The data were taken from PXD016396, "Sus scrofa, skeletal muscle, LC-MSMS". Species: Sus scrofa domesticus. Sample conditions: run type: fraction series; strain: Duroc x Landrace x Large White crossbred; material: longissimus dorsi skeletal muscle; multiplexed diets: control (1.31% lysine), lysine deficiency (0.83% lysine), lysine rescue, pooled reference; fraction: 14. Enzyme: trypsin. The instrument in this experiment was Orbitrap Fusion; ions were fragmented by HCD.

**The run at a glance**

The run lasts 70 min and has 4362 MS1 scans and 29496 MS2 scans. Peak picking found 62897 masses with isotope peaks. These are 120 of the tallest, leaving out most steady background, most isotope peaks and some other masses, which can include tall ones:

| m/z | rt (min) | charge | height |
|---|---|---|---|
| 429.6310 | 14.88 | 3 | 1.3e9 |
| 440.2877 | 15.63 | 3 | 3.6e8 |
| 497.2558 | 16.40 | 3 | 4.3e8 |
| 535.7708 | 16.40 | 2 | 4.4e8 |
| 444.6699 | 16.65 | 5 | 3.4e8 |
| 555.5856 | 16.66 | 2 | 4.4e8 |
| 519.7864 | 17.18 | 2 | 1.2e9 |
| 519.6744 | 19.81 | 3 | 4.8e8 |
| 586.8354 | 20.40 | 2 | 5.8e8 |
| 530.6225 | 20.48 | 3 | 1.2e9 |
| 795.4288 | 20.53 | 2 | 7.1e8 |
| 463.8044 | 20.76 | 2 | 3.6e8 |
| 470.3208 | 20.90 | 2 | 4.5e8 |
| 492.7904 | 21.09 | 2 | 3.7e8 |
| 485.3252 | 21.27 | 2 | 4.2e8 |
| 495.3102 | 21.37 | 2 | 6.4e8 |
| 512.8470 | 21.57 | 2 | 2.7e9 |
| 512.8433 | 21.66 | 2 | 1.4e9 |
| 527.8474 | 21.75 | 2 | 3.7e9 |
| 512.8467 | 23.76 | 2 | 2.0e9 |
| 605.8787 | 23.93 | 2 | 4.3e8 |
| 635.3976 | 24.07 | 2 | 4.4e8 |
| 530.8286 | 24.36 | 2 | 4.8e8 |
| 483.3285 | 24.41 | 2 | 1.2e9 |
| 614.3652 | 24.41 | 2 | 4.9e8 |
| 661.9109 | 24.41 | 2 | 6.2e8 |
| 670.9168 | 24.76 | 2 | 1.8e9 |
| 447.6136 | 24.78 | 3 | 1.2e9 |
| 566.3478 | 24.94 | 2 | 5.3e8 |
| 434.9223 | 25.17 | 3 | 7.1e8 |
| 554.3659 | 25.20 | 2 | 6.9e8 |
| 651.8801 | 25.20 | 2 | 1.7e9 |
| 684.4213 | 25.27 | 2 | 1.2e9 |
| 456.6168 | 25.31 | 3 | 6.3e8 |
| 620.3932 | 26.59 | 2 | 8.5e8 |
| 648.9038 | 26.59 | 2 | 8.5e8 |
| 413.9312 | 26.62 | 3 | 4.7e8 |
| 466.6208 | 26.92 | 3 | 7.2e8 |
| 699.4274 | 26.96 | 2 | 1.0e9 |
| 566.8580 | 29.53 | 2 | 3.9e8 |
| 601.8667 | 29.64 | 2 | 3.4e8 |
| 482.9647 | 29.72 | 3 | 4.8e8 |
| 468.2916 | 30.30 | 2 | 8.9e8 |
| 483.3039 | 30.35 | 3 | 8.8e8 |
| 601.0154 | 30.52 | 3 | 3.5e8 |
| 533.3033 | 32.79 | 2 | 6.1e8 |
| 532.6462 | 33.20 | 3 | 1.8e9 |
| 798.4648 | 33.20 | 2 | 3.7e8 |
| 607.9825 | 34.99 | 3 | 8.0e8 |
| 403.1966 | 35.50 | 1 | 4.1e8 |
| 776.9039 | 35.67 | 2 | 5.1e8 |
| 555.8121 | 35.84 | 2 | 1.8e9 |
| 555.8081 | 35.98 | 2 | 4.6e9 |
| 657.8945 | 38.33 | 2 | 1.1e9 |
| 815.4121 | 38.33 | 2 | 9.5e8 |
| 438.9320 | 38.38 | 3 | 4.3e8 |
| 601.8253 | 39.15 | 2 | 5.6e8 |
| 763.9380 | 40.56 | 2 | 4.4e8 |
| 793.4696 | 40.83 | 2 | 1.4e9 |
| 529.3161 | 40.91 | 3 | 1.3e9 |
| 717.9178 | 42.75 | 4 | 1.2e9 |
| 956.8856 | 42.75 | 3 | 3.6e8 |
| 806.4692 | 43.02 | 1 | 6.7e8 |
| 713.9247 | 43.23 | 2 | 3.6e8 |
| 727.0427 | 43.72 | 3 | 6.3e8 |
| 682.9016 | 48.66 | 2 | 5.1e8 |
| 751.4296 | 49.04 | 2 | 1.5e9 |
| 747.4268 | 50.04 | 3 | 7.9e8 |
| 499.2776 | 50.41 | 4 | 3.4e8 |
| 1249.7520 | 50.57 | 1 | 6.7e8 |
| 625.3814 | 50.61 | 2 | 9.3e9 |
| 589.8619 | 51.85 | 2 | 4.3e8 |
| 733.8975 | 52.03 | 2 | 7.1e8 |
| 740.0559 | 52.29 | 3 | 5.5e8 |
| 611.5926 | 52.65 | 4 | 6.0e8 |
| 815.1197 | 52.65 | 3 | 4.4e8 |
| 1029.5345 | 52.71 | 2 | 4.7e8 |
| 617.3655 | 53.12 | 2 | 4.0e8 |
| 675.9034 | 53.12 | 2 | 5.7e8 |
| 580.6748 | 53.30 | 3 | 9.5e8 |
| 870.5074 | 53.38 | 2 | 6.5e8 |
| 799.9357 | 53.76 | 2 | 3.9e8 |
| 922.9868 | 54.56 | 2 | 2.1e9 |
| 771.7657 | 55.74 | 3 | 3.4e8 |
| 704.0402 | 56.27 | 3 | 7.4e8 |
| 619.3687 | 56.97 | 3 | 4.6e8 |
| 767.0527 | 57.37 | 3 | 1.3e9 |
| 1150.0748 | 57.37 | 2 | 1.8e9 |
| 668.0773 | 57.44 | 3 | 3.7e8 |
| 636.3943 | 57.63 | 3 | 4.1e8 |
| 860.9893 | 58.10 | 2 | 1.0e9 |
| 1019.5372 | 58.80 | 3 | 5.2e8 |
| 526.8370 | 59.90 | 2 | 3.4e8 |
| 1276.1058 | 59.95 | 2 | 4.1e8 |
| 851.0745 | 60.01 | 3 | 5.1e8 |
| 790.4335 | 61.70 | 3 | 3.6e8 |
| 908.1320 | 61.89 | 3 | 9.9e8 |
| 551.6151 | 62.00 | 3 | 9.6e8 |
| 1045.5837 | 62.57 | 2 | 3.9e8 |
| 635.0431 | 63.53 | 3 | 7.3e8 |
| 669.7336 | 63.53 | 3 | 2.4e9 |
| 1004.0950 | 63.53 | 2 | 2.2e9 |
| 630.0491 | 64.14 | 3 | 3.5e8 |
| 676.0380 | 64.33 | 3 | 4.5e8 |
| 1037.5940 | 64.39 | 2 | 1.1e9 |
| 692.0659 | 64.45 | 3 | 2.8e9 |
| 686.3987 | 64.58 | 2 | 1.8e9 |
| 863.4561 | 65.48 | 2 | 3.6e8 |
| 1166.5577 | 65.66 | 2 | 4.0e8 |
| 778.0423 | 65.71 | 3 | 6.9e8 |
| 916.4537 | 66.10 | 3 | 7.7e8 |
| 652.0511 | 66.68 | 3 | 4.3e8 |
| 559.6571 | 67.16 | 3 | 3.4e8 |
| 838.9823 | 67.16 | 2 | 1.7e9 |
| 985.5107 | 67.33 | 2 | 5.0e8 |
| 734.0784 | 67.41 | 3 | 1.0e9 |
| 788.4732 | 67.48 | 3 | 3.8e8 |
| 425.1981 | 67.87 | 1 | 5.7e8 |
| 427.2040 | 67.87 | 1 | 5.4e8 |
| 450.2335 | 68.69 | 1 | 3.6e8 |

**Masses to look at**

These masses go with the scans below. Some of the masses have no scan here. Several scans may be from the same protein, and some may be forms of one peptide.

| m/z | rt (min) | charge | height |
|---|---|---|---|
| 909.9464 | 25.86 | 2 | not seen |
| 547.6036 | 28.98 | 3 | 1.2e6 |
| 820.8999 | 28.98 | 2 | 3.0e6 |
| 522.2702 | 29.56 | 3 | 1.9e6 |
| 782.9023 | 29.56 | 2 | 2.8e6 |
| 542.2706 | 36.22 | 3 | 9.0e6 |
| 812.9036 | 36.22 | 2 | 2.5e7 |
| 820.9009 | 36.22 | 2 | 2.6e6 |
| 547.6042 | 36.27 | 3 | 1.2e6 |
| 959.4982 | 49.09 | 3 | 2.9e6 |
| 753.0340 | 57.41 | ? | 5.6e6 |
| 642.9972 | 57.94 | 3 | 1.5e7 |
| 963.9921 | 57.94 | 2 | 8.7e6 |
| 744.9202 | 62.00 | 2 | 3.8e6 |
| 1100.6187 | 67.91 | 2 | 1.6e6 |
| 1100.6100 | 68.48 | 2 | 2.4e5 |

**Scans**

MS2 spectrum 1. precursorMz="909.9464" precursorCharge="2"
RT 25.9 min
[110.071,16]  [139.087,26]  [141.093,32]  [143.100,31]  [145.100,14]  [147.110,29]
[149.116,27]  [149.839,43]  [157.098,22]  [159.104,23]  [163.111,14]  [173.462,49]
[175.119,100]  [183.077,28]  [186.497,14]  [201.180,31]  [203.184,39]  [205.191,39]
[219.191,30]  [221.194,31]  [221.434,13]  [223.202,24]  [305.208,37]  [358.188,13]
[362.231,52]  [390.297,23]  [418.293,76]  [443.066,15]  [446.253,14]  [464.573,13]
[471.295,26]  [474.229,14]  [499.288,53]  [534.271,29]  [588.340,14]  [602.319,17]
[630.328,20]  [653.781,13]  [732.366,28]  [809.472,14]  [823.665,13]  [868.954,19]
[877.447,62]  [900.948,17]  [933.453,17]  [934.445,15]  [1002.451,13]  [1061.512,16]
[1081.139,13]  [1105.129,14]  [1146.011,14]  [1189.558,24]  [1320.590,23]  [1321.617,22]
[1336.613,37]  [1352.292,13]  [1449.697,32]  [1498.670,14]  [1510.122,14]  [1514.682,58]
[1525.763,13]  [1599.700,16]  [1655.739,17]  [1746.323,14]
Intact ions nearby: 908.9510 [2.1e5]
Identified fragments: 110.071 H immonium; 175.119 y1+; 362.231 b1+; 471.295 a2+; 499.288 b2+; 534.271 y4+; 630.328 b3+; 732.366 y6+; 900.948 p-H2O++; 933.453 y9+; 1061.512 y10+; 1189.558 y11+; 1320.590 y12+
First choice: [iTRAQ8plex]-GHMQQGGSPTPFDR
Match confidence: 0.99
From: ATP-dependent 6-phosphofructokinase (A0A480SJI7)

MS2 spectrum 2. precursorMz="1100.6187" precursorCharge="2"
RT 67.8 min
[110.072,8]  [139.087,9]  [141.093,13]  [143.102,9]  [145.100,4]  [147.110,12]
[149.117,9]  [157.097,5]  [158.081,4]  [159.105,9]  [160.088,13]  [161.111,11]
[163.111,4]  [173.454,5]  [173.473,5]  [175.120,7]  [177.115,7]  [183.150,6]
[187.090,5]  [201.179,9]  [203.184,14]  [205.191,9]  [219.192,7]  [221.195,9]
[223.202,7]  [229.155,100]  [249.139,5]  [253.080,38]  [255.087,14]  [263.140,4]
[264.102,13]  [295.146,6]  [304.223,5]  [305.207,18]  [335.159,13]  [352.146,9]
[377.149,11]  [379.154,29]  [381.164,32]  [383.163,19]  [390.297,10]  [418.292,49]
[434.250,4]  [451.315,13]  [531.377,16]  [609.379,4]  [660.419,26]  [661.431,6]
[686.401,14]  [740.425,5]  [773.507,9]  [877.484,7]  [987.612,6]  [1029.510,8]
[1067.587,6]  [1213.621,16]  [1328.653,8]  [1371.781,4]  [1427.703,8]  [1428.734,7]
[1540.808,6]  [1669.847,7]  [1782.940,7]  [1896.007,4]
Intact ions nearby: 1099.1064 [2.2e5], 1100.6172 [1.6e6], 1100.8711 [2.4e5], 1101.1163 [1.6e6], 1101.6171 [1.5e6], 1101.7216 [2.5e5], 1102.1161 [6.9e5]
Identified fragments: 110.072 H immonium; 175.120 y1+; 390.297 a1+; 418.292 b1+; 531.377 b2+; 660.419 b3+; 773.507 b4+; 987.612 b6+; 1029.510 y9+; 1213.621 y11+; 1328.653 y12+; 1427.703 y13+; 1540.808 y14+; 1669.847 y15+; 1782.940 y16+
First choice: [iTRAQ8plex]-IIEIVDAITTTAQSHQR
Match confidence: 0.99
From: ATP-dependent 6-phosphofructokinase (A0A480SJI7)

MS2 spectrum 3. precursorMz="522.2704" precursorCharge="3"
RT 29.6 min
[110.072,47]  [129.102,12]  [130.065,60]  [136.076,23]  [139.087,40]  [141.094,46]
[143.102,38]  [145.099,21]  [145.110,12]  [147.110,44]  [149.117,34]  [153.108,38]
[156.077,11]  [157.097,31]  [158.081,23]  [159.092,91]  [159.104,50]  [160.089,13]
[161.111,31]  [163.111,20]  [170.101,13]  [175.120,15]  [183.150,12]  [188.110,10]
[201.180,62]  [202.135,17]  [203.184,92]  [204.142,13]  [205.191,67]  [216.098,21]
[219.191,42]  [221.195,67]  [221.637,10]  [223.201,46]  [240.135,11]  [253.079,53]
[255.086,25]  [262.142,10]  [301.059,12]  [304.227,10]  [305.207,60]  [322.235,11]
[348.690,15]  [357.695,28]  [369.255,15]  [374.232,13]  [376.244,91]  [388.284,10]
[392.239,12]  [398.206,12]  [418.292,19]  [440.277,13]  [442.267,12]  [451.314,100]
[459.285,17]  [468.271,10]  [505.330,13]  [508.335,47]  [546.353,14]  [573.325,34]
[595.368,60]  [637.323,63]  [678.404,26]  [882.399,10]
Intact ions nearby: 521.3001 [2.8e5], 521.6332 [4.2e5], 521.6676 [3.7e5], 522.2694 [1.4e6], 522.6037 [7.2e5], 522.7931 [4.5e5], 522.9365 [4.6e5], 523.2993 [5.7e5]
Identified fragments: 159.092 W immonium; 376.244 b1+; 451.314 y1+; 459.285 b2-CH4SO+; 508.335 y2+; 573.325 b3-CH4SO+; 595.368 y3+; 637.323 b3+; 678.404 y4-CH4SO+
First choice: [iTRAQ8plex]-AM[Oxidation]NWM[Oxidation]SGK[iTRAQ8plex]
Match confidence: 0.95
From: ATP-dependent 6-phosphofructokinase (A0A480SJI7)

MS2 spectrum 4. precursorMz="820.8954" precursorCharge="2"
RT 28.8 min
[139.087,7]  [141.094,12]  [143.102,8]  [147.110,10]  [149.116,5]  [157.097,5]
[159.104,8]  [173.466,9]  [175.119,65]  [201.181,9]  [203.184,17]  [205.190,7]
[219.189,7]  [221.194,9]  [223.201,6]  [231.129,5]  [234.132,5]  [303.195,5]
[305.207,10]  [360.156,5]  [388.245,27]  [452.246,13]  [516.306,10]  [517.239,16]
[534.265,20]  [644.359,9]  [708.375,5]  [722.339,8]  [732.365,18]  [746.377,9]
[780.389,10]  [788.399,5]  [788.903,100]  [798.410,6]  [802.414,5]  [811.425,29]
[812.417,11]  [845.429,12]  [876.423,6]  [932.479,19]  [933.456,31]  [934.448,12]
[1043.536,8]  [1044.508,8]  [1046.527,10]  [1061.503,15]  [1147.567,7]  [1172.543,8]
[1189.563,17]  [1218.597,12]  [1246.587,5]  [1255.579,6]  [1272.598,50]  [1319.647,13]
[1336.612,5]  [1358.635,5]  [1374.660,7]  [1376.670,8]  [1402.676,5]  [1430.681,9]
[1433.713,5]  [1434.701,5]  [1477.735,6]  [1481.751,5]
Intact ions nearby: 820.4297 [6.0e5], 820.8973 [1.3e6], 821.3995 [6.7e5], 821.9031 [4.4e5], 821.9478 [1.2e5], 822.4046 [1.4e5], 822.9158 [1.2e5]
Relative to scan 1, the neutral mass is about 178.10 Da lighter. Recurring here: that scan's y1+, y4+, y6+, y9+, y10+ and y11+.
Identified fragments: 175.119 y1+; 360.156 internal PFD; 452.246 b1+; 516.306 b2-CH4SO+; 517.239 y4-NH3+; 534.265 y4+; 708.375 b3+; 732.365 y6+; 788.903 p-CH4SO++; 876.423 y8+; 933.456 y9+; 1061.503 y10+; 1172.543 y11-NH3+; 1189.563 y11+
First choice: [iTRAQ8plex]-M[Oxidation]QQGGSPTPFDR
Match confidence: 0.99
From: ATP-dependent 6-phosphofructokinase (A0A480SJI7)

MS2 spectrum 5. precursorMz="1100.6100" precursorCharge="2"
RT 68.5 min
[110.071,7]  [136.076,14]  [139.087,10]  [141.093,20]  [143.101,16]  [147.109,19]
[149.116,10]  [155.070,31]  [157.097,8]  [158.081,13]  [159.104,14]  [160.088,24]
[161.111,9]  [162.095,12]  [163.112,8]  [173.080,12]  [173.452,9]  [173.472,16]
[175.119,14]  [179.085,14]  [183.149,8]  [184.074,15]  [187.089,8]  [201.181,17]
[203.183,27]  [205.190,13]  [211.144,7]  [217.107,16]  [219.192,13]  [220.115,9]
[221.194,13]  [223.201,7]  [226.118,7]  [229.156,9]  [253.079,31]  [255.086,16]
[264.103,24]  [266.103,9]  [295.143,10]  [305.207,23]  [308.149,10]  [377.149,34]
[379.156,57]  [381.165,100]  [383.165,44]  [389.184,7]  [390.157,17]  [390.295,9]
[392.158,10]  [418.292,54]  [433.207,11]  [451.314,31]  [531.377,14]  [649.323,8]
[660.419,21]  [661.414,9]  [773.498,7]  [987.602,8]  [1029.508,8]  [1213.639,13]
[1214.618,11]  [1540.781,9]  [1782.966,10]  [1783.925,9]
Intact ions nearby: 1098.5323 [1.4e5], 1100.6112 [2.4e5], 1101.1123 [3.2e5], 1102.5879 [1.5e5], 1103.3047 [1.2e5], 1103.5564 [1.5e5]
The same precursor as scan 2. Recurring here: scan 2's b3+, b4+, b6+, y1+, y9+, y11+, y14+ and y16+.
Identified fragments: 110.071 H immonium; 175.119 y1+; 390.295 a1+; 418.292 b1+; 531.377 b2+; 660.419 b3+; 773.498 b4+; 987.602 b6+; 1029.508 y9+; 1213.639 y11+; 1540.781 y14+; 1782.966 y16+
First choice: [iTRAQ8plex]-IIEIVDAITTTAQSHQR
Match confidence: 0.90
From: ATP-dependent 6-phosphofructokinase (A0A480SJI7)

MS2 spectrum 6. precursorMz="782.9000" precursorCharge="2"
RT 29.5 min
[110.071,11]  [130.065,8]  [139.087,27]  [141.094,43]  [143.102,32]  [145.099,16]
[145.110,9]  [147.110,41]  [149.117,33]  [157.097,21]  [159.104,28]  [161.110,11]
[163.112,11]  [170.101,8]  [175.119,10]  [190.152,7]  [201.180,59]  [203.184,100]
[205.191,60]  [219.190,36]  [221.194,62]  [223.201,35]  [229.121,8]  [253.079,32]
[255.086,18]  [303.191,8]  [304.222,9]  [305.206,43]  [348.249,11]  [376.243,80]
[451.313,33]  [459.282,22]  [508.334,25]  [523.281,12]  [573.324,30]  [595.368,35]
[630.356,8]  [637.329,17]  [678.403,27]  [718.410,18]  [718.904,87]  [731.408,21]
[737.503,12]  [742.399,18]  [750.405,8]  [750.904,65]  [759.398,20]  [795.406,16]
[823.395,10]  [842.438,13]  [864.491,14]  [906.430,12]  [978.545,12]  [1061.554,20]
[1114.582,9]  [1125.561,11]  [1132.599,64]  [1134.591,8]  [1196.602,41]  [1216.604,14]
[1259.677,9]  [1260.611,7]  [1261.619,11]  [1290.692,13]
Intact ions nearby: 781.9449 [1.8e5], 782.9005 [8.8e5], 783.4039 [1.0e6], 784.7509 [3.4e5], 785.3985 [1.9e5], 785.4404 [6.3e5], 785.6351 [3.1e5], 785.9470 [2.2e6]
The same neutral mass as scan 3, at another charge and at about the same time. Shared peaks include that scan's b1+, b3+, y1+, y2+ and y3+.
Identified fragments: 348.249 a1+; 376.243 b1+; 451.313 y1+; 459.282 b2-CH4SO+; 508.334 y2+; 523.281 b2+; 573.324 b3-CH4SO+; 595.368 y3+; 637.329 b3+; 678.403 y4-CH4SO+; 742.399 y4+; 750.904 p-CH4SO++; 759.398 b4-CH4SO+; 795.406 a4+; 823.395 b4+; 906.430 b5-CH4SO+; 1125.561 y7-CH4SO+
First choice: [iTRAQ8plex]-AM[Oxidation]NWM[Oxidation]SGK[iTRAQ8plex]
Match confidence: 0.90
From: ATP-dependent 6-phosphofructokinase (A0A480SJI7)

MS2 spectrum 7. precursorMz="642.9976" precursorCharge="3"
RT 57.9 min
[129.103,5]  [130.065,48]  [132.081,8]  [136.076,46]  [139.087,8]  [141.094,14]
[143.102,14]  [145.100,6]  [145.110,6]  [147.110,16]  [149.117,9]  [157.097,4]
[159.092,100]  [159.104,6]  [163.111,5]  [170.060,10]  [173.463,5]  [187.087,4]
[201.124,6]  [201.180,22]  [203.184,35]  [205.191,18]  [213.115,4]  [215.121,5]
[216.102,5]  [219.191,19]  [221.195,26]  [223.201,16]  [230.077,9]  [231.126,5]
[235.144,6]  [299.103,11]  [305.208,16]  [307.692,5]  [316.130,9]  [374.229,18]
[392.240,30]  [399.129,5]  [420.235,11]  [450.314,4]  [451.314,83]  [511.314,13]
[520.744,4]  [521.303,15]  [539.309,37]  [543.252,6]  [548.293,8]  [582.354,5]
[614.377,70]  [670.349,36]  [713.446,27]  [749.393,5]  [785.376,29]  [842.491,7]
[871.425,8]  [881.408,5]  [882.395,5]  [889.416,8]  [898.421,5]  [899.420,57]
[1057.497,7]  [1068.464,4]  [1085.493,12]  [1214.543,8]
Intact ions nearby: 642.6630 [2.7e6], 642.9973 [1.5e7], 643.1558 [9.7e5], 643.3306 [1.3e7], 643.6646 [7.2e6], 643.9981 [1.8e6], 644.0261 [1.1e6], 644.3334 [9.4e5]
Identified fragments: 136.076 Y immonium; 159.092 W immonium; 230.077 internal N[Deamidated]N; 305.208 intact tag; 307.692 y2++; 392.240 b1+; 451.314 y1+; 511.314 a2+; 521.303 b2-H2O+; 539.309 b2+; 614.377 y2+; 670.349 b3+; 713.446 y3+; 785.376 b4+; 842.491 y4+; 871.425 a5+; 881.408 b5-H2O+; 882.395 b5-NH3+; 899.420 b5+; 1057.497 a6+; 1068.464 b6-NH3+; 1085.493 b6+; 1214.543 b7+
First choice: [iTRAQ8plex]-SFMN[Deamidated]NWEVYK[iTRAQ8plex]
Match confidence: 0.95
From: ATP-dependent 6-phosphofructokinase (A0A480SJI7)

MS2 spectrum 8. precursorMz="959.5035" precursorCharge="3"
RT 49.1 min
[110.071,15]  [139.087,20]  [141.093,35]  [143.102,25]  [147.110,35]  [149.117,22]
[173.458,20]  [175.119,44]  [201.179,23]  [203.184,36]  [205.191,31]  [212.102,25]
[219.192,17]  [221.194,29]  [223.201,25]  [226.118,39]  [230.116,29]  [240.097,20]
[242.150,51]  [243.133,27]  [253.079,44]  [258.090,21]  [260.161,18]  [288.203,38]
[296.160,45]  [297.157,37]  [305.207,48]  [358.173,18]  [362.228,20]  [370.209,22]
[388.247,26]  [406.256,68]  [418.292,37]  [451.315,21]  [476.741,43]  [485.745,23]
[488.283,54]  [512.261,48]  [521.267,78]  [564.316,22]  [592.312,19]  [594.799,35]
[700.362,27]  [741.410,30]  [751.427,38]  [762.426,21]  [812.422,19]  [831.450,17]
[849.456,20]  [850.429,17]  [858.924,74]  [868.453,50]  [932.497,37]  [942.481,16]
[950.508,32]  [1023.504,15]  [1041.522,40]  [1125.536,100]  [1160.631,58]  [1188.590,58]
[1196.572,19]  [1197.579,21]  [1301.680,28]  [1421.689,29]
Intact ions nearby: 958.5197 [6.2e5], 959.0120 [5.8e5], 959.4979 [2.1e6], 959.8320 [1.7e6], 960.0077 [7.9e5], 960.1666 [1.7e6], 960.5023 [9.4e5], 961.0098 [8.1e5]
Identified fragments: 175.119 y1+; 288.203 y2+; 296.160 internal PPT; 297.157 internal PQA; 406.256 b1+; 488.283 y4+; 592.312 internal PPTPQA; 700.362 y6+; 762.426 b5+; 831.450 b6-H2O+; 849.456 b6+; 858.924 y16++; 868.453 y8+; 932.497 b7-H2O+; 950.508 b7+; 1125.536 y10+; 1160.631 b9+; 1196.572 y11+; 1197.579 y11+ isotope; 1421.689 y13+
First choice: [iTRAQ8plex]-TPTSASTPIPPTPQAPC[Carbamidomethyl]PAPDAEIR
Match confidence: 0.90
From: Nestin (NES, I3LNY6)

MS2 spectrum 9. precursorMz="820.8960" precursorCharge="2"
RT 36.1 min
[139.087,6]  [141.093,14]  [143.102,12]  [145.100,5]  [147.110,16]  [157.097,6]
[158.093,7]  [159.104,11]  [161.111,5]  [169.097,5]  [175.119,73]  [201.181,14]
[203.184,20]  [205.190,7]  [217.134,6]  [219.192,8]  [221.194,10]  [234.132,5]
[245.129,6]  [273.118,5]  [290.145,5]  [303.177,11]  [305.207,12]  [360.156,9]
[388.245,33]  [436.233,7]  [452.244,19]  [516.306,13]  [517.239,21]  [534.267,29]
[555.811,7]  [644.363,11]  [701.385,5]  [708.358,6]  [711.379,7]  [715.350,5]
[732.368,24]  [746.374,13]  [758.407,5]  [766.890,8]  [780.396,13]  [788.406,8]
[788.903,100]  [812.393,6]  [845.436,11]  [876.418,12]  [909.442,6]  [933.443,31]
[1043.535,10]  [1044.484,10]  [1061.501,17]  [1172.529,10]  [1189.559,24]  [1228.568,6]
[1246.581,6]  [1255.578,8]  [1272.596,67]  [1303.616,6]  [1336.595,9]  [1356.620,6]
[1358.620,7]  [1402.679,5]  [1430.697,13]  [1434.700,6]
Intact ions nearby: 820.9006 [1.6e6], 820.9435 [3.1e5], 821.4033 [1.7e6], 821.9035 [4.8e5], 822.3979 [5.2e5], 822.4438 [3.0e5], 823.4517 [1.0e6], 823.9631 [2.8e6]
Same precursor as scan 4, but 7 min later. The peaks in common include scan 4's b1+, y1+, y4+, y6+, y8+, y9+, y10+ and y11+.
Identified fragments: 158.093 y1-NH3+; 175.119 y1+; 273.118 y2-NH3+; 290.145 y2+; 360.156 internal PFD; 452.244 b1+; 516.306 b2-CH4SO+; 517.239 y4-NH3+; 534.267 y4+; 644.363 b3-CH4SO+; 701.385 b4-CH4SO+; 732.368 y6+; 758.407 b5-CH4SO+; 788.903 p-CH4SO++; 812.393 p-NH3++; 876.418 y8+; 909.442 b6+; 933.443 y9+; 1061.501 y10+; 1172.529 y11-NH3+; 1189.559 y11+
First choice: [iTRAQ8plex]-M[Oxidation]QQGGSPTPFDR
Match confidence: 0.99
From: ATP-dependent 6-phosphofructokinase (A0A480SJI7)

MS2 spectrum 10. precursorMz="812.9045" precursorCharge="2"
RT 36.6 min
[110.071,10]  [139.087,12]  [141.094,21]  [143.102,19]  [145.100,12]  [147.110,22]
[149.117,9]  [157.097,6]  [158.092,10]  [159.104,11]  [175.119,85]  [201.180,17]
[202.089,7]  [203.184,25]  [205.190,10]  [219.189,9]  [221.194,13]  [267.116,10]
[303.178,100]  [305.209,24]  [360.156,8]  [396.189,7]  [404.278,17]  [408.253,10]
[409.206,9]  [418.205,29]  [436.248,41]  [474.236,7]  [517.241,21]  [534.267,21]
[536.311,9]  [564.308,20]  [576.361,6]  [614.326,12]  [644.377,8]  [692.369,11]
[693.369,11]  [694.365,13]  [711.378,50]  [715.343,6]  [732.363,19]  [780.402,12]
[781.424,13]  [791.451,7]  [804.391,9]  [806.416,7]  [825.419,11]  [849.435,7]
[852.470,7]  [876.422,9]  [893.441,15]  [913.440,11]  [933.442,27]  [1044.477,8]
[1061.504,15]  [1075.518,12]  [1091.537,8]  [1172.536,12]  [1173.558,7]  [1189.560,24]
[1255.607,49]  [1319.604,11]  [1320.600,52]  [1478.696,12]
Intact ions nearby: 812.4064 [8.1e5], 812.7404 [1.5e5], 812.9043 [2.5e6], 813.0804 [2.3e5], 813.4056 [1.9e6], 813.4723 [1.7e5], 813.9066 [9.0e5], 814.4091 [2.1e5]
Compared with scan 4, the neutral mass is about 15.98 Da lighter. Shared peaks include that scan's y1+, y4+, y6+, y8+, y9+, y10+ and y11+.
Identified fragments: 158.092 y1-NH3+; 175.119 y1+; 360.156 internal PFD; 408.253 a1+; 436.248 b1+; 517.241 y4-NH3+; 534.267 y4+; 536.311 a2+; 564.308 b2+; 692.369 b3+; 715.343 y6-NH3+; 732.363 y6+; 804.391 p-NH3++; 806.416 b5+; 876.422 y8+; 893.441 b6+; 933.442 y9+; 1044.477 y10-NH3+; 1061.504 y10+; 1091.537 b8+; 1172.536 y11-NH3+; 1189.560 y11+
First choice: [iTRAQ8plex]-MQQGGSPTPFDR
Match confidence: 0.99
From: ATP-dependent 6-phosphofructokinase (A0A480SJI7)

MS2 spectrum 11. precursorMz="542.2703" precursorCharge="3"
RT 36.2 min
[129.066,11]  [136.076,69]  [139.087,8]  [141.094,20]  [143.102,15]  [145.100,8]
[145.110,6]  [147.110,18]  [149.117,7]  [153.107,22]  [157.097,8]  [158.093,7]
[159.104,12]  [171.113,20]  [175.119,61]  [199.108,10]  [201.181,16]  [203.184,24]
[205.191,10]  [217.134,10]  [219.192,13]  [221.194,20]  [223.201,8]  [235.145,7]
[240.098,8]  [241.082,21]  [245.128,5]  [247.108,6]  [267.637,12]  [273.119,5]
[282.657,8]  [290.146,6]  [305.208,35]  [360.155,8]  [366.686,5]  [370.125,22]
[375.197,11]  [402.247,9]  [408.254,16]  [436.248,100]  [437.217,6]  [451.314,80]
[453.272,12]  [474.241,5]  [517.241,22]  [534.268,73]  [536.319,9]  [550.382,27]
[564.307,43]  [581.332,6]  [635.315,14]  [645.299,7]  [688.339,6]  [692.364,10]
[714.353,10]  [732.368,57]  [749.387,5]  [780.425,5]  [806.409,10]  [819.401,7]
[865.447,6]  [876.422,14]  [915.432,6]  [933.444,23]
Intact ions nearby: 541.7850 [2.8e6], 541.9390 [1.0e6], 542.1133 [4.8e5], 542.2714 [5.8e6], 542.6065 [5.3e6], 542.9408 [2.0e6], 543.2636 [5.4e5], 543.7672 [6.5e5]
The same neutral mass as scan 10, in a different charge state and at about the same time. Shared peaks include that scan's b2+, b3+, b5+, y1+, y4+, y6+, y8+ and y9+.
Identified fragments: 158.093 y1-NH3+; 171.113 internal PT-CO; 175.119 y1+; 199.108 internal PT; 217.134 internal PF-CO; 245.128 internal PF; 267.637 y4++; 273.119 y2-NH3+; 290.146 y2+; 360.155 internal PFD; 366.686 y6++; 408.254 a1+; 436.248 b1+; 437.217 y3+; 517.241 y4-NH3+; 534.268 y4+; 536.319 a2+; 564.307 b2+; 635.315 y5+; 692.364 b3+; 714.353 y6-H2O+; 732.368 y6+; 749.387 b4+; 806.409 b5+; 819.401 y7+; 876.422 y8+; 915.432 y9-H2O+; 933.444 y9+
First choice: [iTRAQ8plex]-MQQGGSPTPFDR
Match confidence: 0.99
From: ATP-dependent 6-phosphofructokinase (A0A480SJI7)

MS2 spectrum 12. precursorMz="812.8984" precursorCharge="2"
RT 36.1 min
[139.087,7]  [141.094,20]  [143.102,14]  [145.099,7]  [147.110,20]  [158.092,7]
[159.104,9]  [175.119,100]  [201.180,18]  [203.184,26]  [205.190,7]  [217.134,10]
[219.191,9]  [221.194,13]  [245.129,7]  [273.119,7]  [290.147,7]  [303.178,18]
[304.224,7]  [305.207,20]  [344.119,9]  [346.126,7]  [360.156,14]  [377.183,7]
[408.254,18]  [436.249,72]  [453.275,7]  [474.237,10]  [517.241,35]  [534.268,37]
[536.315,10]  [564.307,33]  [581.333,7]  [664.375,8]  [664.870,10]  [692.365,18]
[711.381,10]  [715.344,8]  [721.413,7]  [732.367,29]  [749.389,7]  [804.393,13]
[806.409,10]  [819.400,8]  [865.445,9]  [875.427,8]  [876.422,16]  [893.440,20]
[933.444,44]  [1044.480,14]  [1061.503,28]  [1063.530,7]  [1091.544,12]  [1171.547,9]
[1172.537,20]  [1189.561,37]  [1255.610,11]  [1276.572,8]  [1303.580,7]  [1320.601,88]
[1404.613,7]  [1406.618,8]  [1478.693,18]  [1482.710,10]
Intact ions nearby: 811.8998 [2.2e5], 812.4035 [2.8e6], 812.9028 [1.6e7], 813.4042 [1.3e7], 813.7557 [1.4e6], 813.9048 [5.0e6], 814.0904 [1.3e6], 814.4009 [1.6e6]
Same neutral mass as scan 11, at another charge and at about the same time. Shared peaks include that scan's b5+, y1+, y2+, y4+, y6+, y7+, y8+ and y9+.
Identified fragments: 158.092 y1-NH3+; 175.119 y1+; 217.134 internal PF-CO; 245.129 internal PF; 273.119 y2-NH3+; 290.147 y2+; 360.156 internal PFD; 408.254 a1+; 436.249 b1+; 517.241 y4-NH3+; 534.268 y4+; 536.315 a2+; 564.307 b2+; 664.375 a3+; 692.365 b3+; 715.344 y6-NH3+; 732.367 y6+; 749.389 b4+; 804.393 p-NH3++; 806.409 b5+; 819.400 y7+; 865.445 a6+; 875.427 b6-H2O+; 876.422 y8+; 893.440 b6+; 933.444 y9+; 1044.480 y10-NH3+; 1061.503 y10+; 1091.544 b8+; 1171.547 y11-H2O+; 1172.537 y11-NH3+; 1189.561 y11+
First choice: [iTRAQ8plex]-MQQGGSPTPFDR
Match confidence: 0.99
From: ATP-dependent 6-phosphofructokinase (A0A480SJI7)

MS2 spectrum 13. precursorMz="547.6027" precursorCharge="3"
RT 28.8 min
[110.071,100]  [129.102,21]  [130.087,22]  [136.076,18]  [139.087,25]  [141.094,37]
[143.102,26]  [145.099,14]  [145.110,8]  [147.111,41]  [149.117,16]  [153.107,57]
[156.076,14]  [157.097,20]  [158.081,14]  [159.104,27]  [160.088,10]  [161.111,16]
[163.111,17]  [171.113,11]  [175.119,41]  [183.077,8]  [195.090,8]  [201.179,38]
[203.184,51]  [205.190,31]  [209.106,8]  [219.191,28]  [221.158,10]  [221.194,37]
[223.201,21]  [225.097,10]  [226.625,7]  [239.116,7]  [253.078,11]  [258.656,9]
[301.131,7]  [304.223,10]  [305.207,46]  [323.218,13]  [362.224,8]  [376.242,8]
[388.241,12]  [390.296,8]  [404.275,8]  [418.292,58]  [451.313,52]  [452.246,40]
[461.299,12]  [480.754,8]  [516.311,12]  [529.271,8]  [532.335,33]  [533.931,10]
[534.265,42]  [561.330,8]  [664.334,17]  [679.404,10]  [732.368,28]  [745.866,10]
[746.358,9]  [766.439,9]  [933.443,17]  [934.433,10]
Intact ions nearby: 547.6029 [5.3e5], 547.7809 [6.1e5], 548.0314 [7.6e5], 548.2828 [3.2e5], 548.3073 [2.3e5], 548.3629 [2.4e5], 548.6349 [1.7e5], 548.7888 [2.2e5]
Same neutral mass as scan 9, in a different charge state, but 7 min earlier. Shared peaks include scan 9's b1+, y1+, y4+, y6+ and y9+.
Identified fragments: 175.119 y1+; 452.246 b1+; 516.311 b2-CH4SO+; 534.265 y4+; 732.368 y6+; 933.443 y9+
First choice: [iTRAQ8plex]-M[Oxidation]QQGGSPTPFDR
Match confidence: 0.65
Also possible: another sequence or form (0.35)
From: ATP-dependent 6-phosphofructokinase (A0A480SJI7), if the peptide is right

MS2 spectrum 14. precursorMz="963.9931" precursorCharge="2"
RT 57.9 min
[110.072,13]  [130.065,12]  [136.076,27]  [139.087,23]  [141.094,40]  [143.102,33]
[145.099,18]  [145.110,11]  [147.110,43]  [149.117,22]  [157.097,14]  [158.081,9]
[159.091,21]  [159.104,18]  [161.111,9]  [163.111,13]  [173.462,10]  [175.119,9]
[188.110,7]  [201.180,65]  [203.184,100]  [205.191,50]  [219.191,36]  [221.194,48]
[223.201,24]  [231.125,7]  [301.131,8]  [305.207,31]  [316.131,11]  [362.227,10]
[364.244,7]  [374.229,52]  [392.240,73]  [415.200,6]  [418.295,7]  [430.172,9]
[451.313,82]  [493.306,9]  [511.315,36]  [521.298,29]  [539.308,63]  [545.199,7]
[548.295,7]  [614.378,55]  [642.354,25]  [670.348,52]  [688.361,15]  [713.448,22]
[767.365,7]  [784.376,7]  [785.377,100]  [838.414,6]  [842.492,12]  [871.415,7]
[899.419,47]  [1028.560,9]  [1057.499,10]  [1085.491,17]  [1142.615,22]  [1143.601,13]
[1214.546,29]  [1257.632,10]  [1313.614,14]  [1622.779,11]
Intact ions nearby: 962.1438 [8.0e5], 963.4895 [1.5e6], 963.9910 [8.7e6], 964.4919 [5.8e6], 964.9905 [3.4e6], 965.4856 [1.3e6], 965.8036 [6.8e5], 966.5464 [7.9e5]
The same neutral mass as scan 7, in a different charge state and at about the same time. The peaks in common include that scan's b4+, b5+, b6+, b7+, y1+, y2+, y3+ and y4+.
Identified fragments: 136.076 Y immonium; 159.091 W immonium; 364.244 a1+; 392.240 b1+; 430.172 internal NWE; 451.313 y1+; 511.315 a2+; 521.298 b2-H2O+; 539.308 b2+; 545.199 internal N[Deamidated]NWE; 614.378 y2+; 642.354 a3+; 670.348 b3+; 713.448 y3+; 767.365 b4-H2O+; 785.377 b4+; 842.492 y4+; 899.419 b5+; 1028.560 y5+; 1057.499 a6+; 1085.491 b6+; 1142.615 y6+; 1214.546 b7+; 1257.632 y7+; 1313.614 b8+
First choice: [iTRAQ8plex]-SFMN[Deamidated]NWEVYK[iTRAQ8plex]
Match confidence: 0.98
From: ATP-dependent 6-phosphofructokinase (A0A480SJI7)

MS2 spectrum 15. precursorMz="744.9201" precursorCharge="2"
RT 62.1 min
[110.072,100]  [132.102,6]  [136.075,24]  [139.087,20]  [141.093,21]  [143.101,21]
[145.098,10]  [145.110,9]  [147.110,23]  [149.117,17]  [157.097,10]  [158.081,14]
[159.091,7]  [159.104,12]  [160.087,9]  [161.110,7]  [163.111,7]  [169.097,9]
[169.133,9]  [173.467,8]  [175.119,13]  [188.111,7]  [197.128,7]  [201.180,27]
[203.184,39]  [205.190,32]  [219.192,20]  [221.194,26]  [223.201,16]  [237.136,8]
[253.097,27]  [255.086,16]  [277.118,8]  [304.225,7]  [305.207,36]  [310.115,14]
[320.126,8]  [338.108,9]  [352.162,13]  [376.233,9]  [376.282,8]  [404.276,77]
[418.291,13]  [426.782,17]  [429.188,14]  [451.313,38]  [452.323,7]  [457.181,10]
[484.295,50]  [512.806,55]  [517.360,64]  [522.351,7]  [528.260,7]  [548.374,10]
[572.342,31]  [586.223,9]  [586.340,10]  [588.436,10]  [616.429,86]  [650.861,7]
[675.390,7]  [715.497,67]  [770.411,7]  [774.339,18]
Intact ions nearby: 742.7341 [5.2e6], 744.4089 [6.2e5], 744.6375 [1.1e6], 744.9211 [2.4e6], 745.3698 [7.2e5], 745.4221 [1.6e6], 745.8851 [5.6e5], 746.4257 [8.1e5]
Identified fragments: 110.072 H immonium; 132.102 y1+; 237.136 internal VH; 277.118 internal FE; 310.115 internal HDG; 320.126 internal DGF; 352.162 internal VHD; 376.282 a1+; 404.276 b1+; 426.782 b5++; 457.181 internal HDGF; 484.295 b6++; 512.806 b7++; 517.360 b2+; 586.340 b8++; 588.436 a3+; 616.429 b3+; 650.861 b9++; 715.497 b4+; 774.339 y7+
First choice: [iTRAQ8plex]-VLVVHDGFEGL
Match confidence: 0.99
From: ATP-dependent 6-phosphofructokinase (A0A480SJI7)

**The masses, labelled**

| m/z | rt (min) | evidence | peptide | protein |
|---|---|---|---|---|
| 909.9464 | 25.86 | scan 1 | [iTRAQ8plex]-GHMQQGGSPTPFDR | ATP-dependent 6-phosphofructokinase (A0A480SJI7) |
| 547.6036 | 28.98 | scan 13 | [iTRAQ8plex]-M[Oxidation]QQGGSPTPFDR (uncertain) | ATP-dependent 6-phosphofructokinase (A0A480SJI7), if the peptide is right |
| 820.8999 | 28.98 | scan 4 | [iTRAQ8plex]-M[Oxidation]QQGGSPTPFDR | ATP-dependent 6-phosphofructokinase (A0A480SJI7) |
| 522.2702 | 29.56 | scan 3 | [iTRAQ8plex]-AM[Oxidation]NWM[Oxidation]SGK[iTRAQ8plex] | ATP-dependent 6-phosphofructokinase (A0A480SJI7) |
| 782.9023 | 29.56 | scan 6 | [iTRAQ8plex]-AM[Oxidation]NWM[Oxidation]SGK[iTRAQ8plex] | ATP-dependent 6-phosphofructokinase (A0A480SJI7) |
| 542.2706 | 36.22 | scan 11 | [iTRAQ8plex]-MQQGGSPTPFDR | ATP-dependent 6-phosphofructokinase (A0A480SJI7) |
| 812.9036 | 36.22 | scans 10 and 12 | [iTRAQ8plex]-MQQGGSPTPFDR | ATP-dependent 6-phosphofructokinase (A0A480SJI7) |
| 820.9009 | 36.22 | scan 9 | [iTRAQ8plex]-M[Oxidation]QQGGSPTPFDR | ATP-dependent 6-phosphofructokinase (A0A480SJI7) |
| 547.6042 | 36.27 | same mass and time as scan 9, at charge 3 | [iTRAQ8plex]-M[Oxidation]QQGGSPTPFDR | ATP-dependent 6-phosphofructokinase (A0A480SJI7) |
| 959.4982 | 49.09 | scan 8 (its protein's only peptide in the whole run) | [iTRAQ8plex]-TPTSASTPIPPTPQAPC[Carbamidomethyl]PAPDAEIR | NES (rests on one peptide) |
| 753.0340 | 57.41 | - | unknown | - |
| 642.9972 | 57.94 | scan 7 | [iTRAQ8plex]-SFMN[Deamidated]NWEVYK[iTRAQ8plex] | ATP-dependent 6-phosphofructokinase (A0A480SJI7) |
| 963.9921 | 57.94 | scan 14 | [iTRAQ8plex]-SFMN[Deamidated]NWEVYK[iTRAQ8plex] | ATP-dependent 6-phosphofructokinase (A0A480SJI7) |
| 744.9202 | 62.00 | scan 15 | [iTRAQ8plex]-VLVVHDGFEGL | ATP-dependent 6-phosphofructokinase (A0A480SJI7) |
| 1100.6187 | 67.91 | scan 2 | [iTRAQ8plex]-IIEIVDAITTTAQSHQR | ATP-dependent 6-phosphofructokinase (A0A480SJI7) |
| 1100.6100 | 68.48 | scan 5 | [iTRAQ8plex]-IIEIVDAITTTAQSHQR | ATP-dependent 6-phosphofructokinase (A0A480SJI7) |

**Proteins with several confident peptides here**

- Scans 1, 2, 3, 4, 5, 6, 7, 9, 10, 11, 12, 14 and 15: 6 peptides of ATP-dependent 6-phosphofructokinase (A0A480SJI7). These scans cover residues 212-228, 404-413, 460-470, 687-700 and 710-717 of its 807 residues. Scan 13 may belong here too.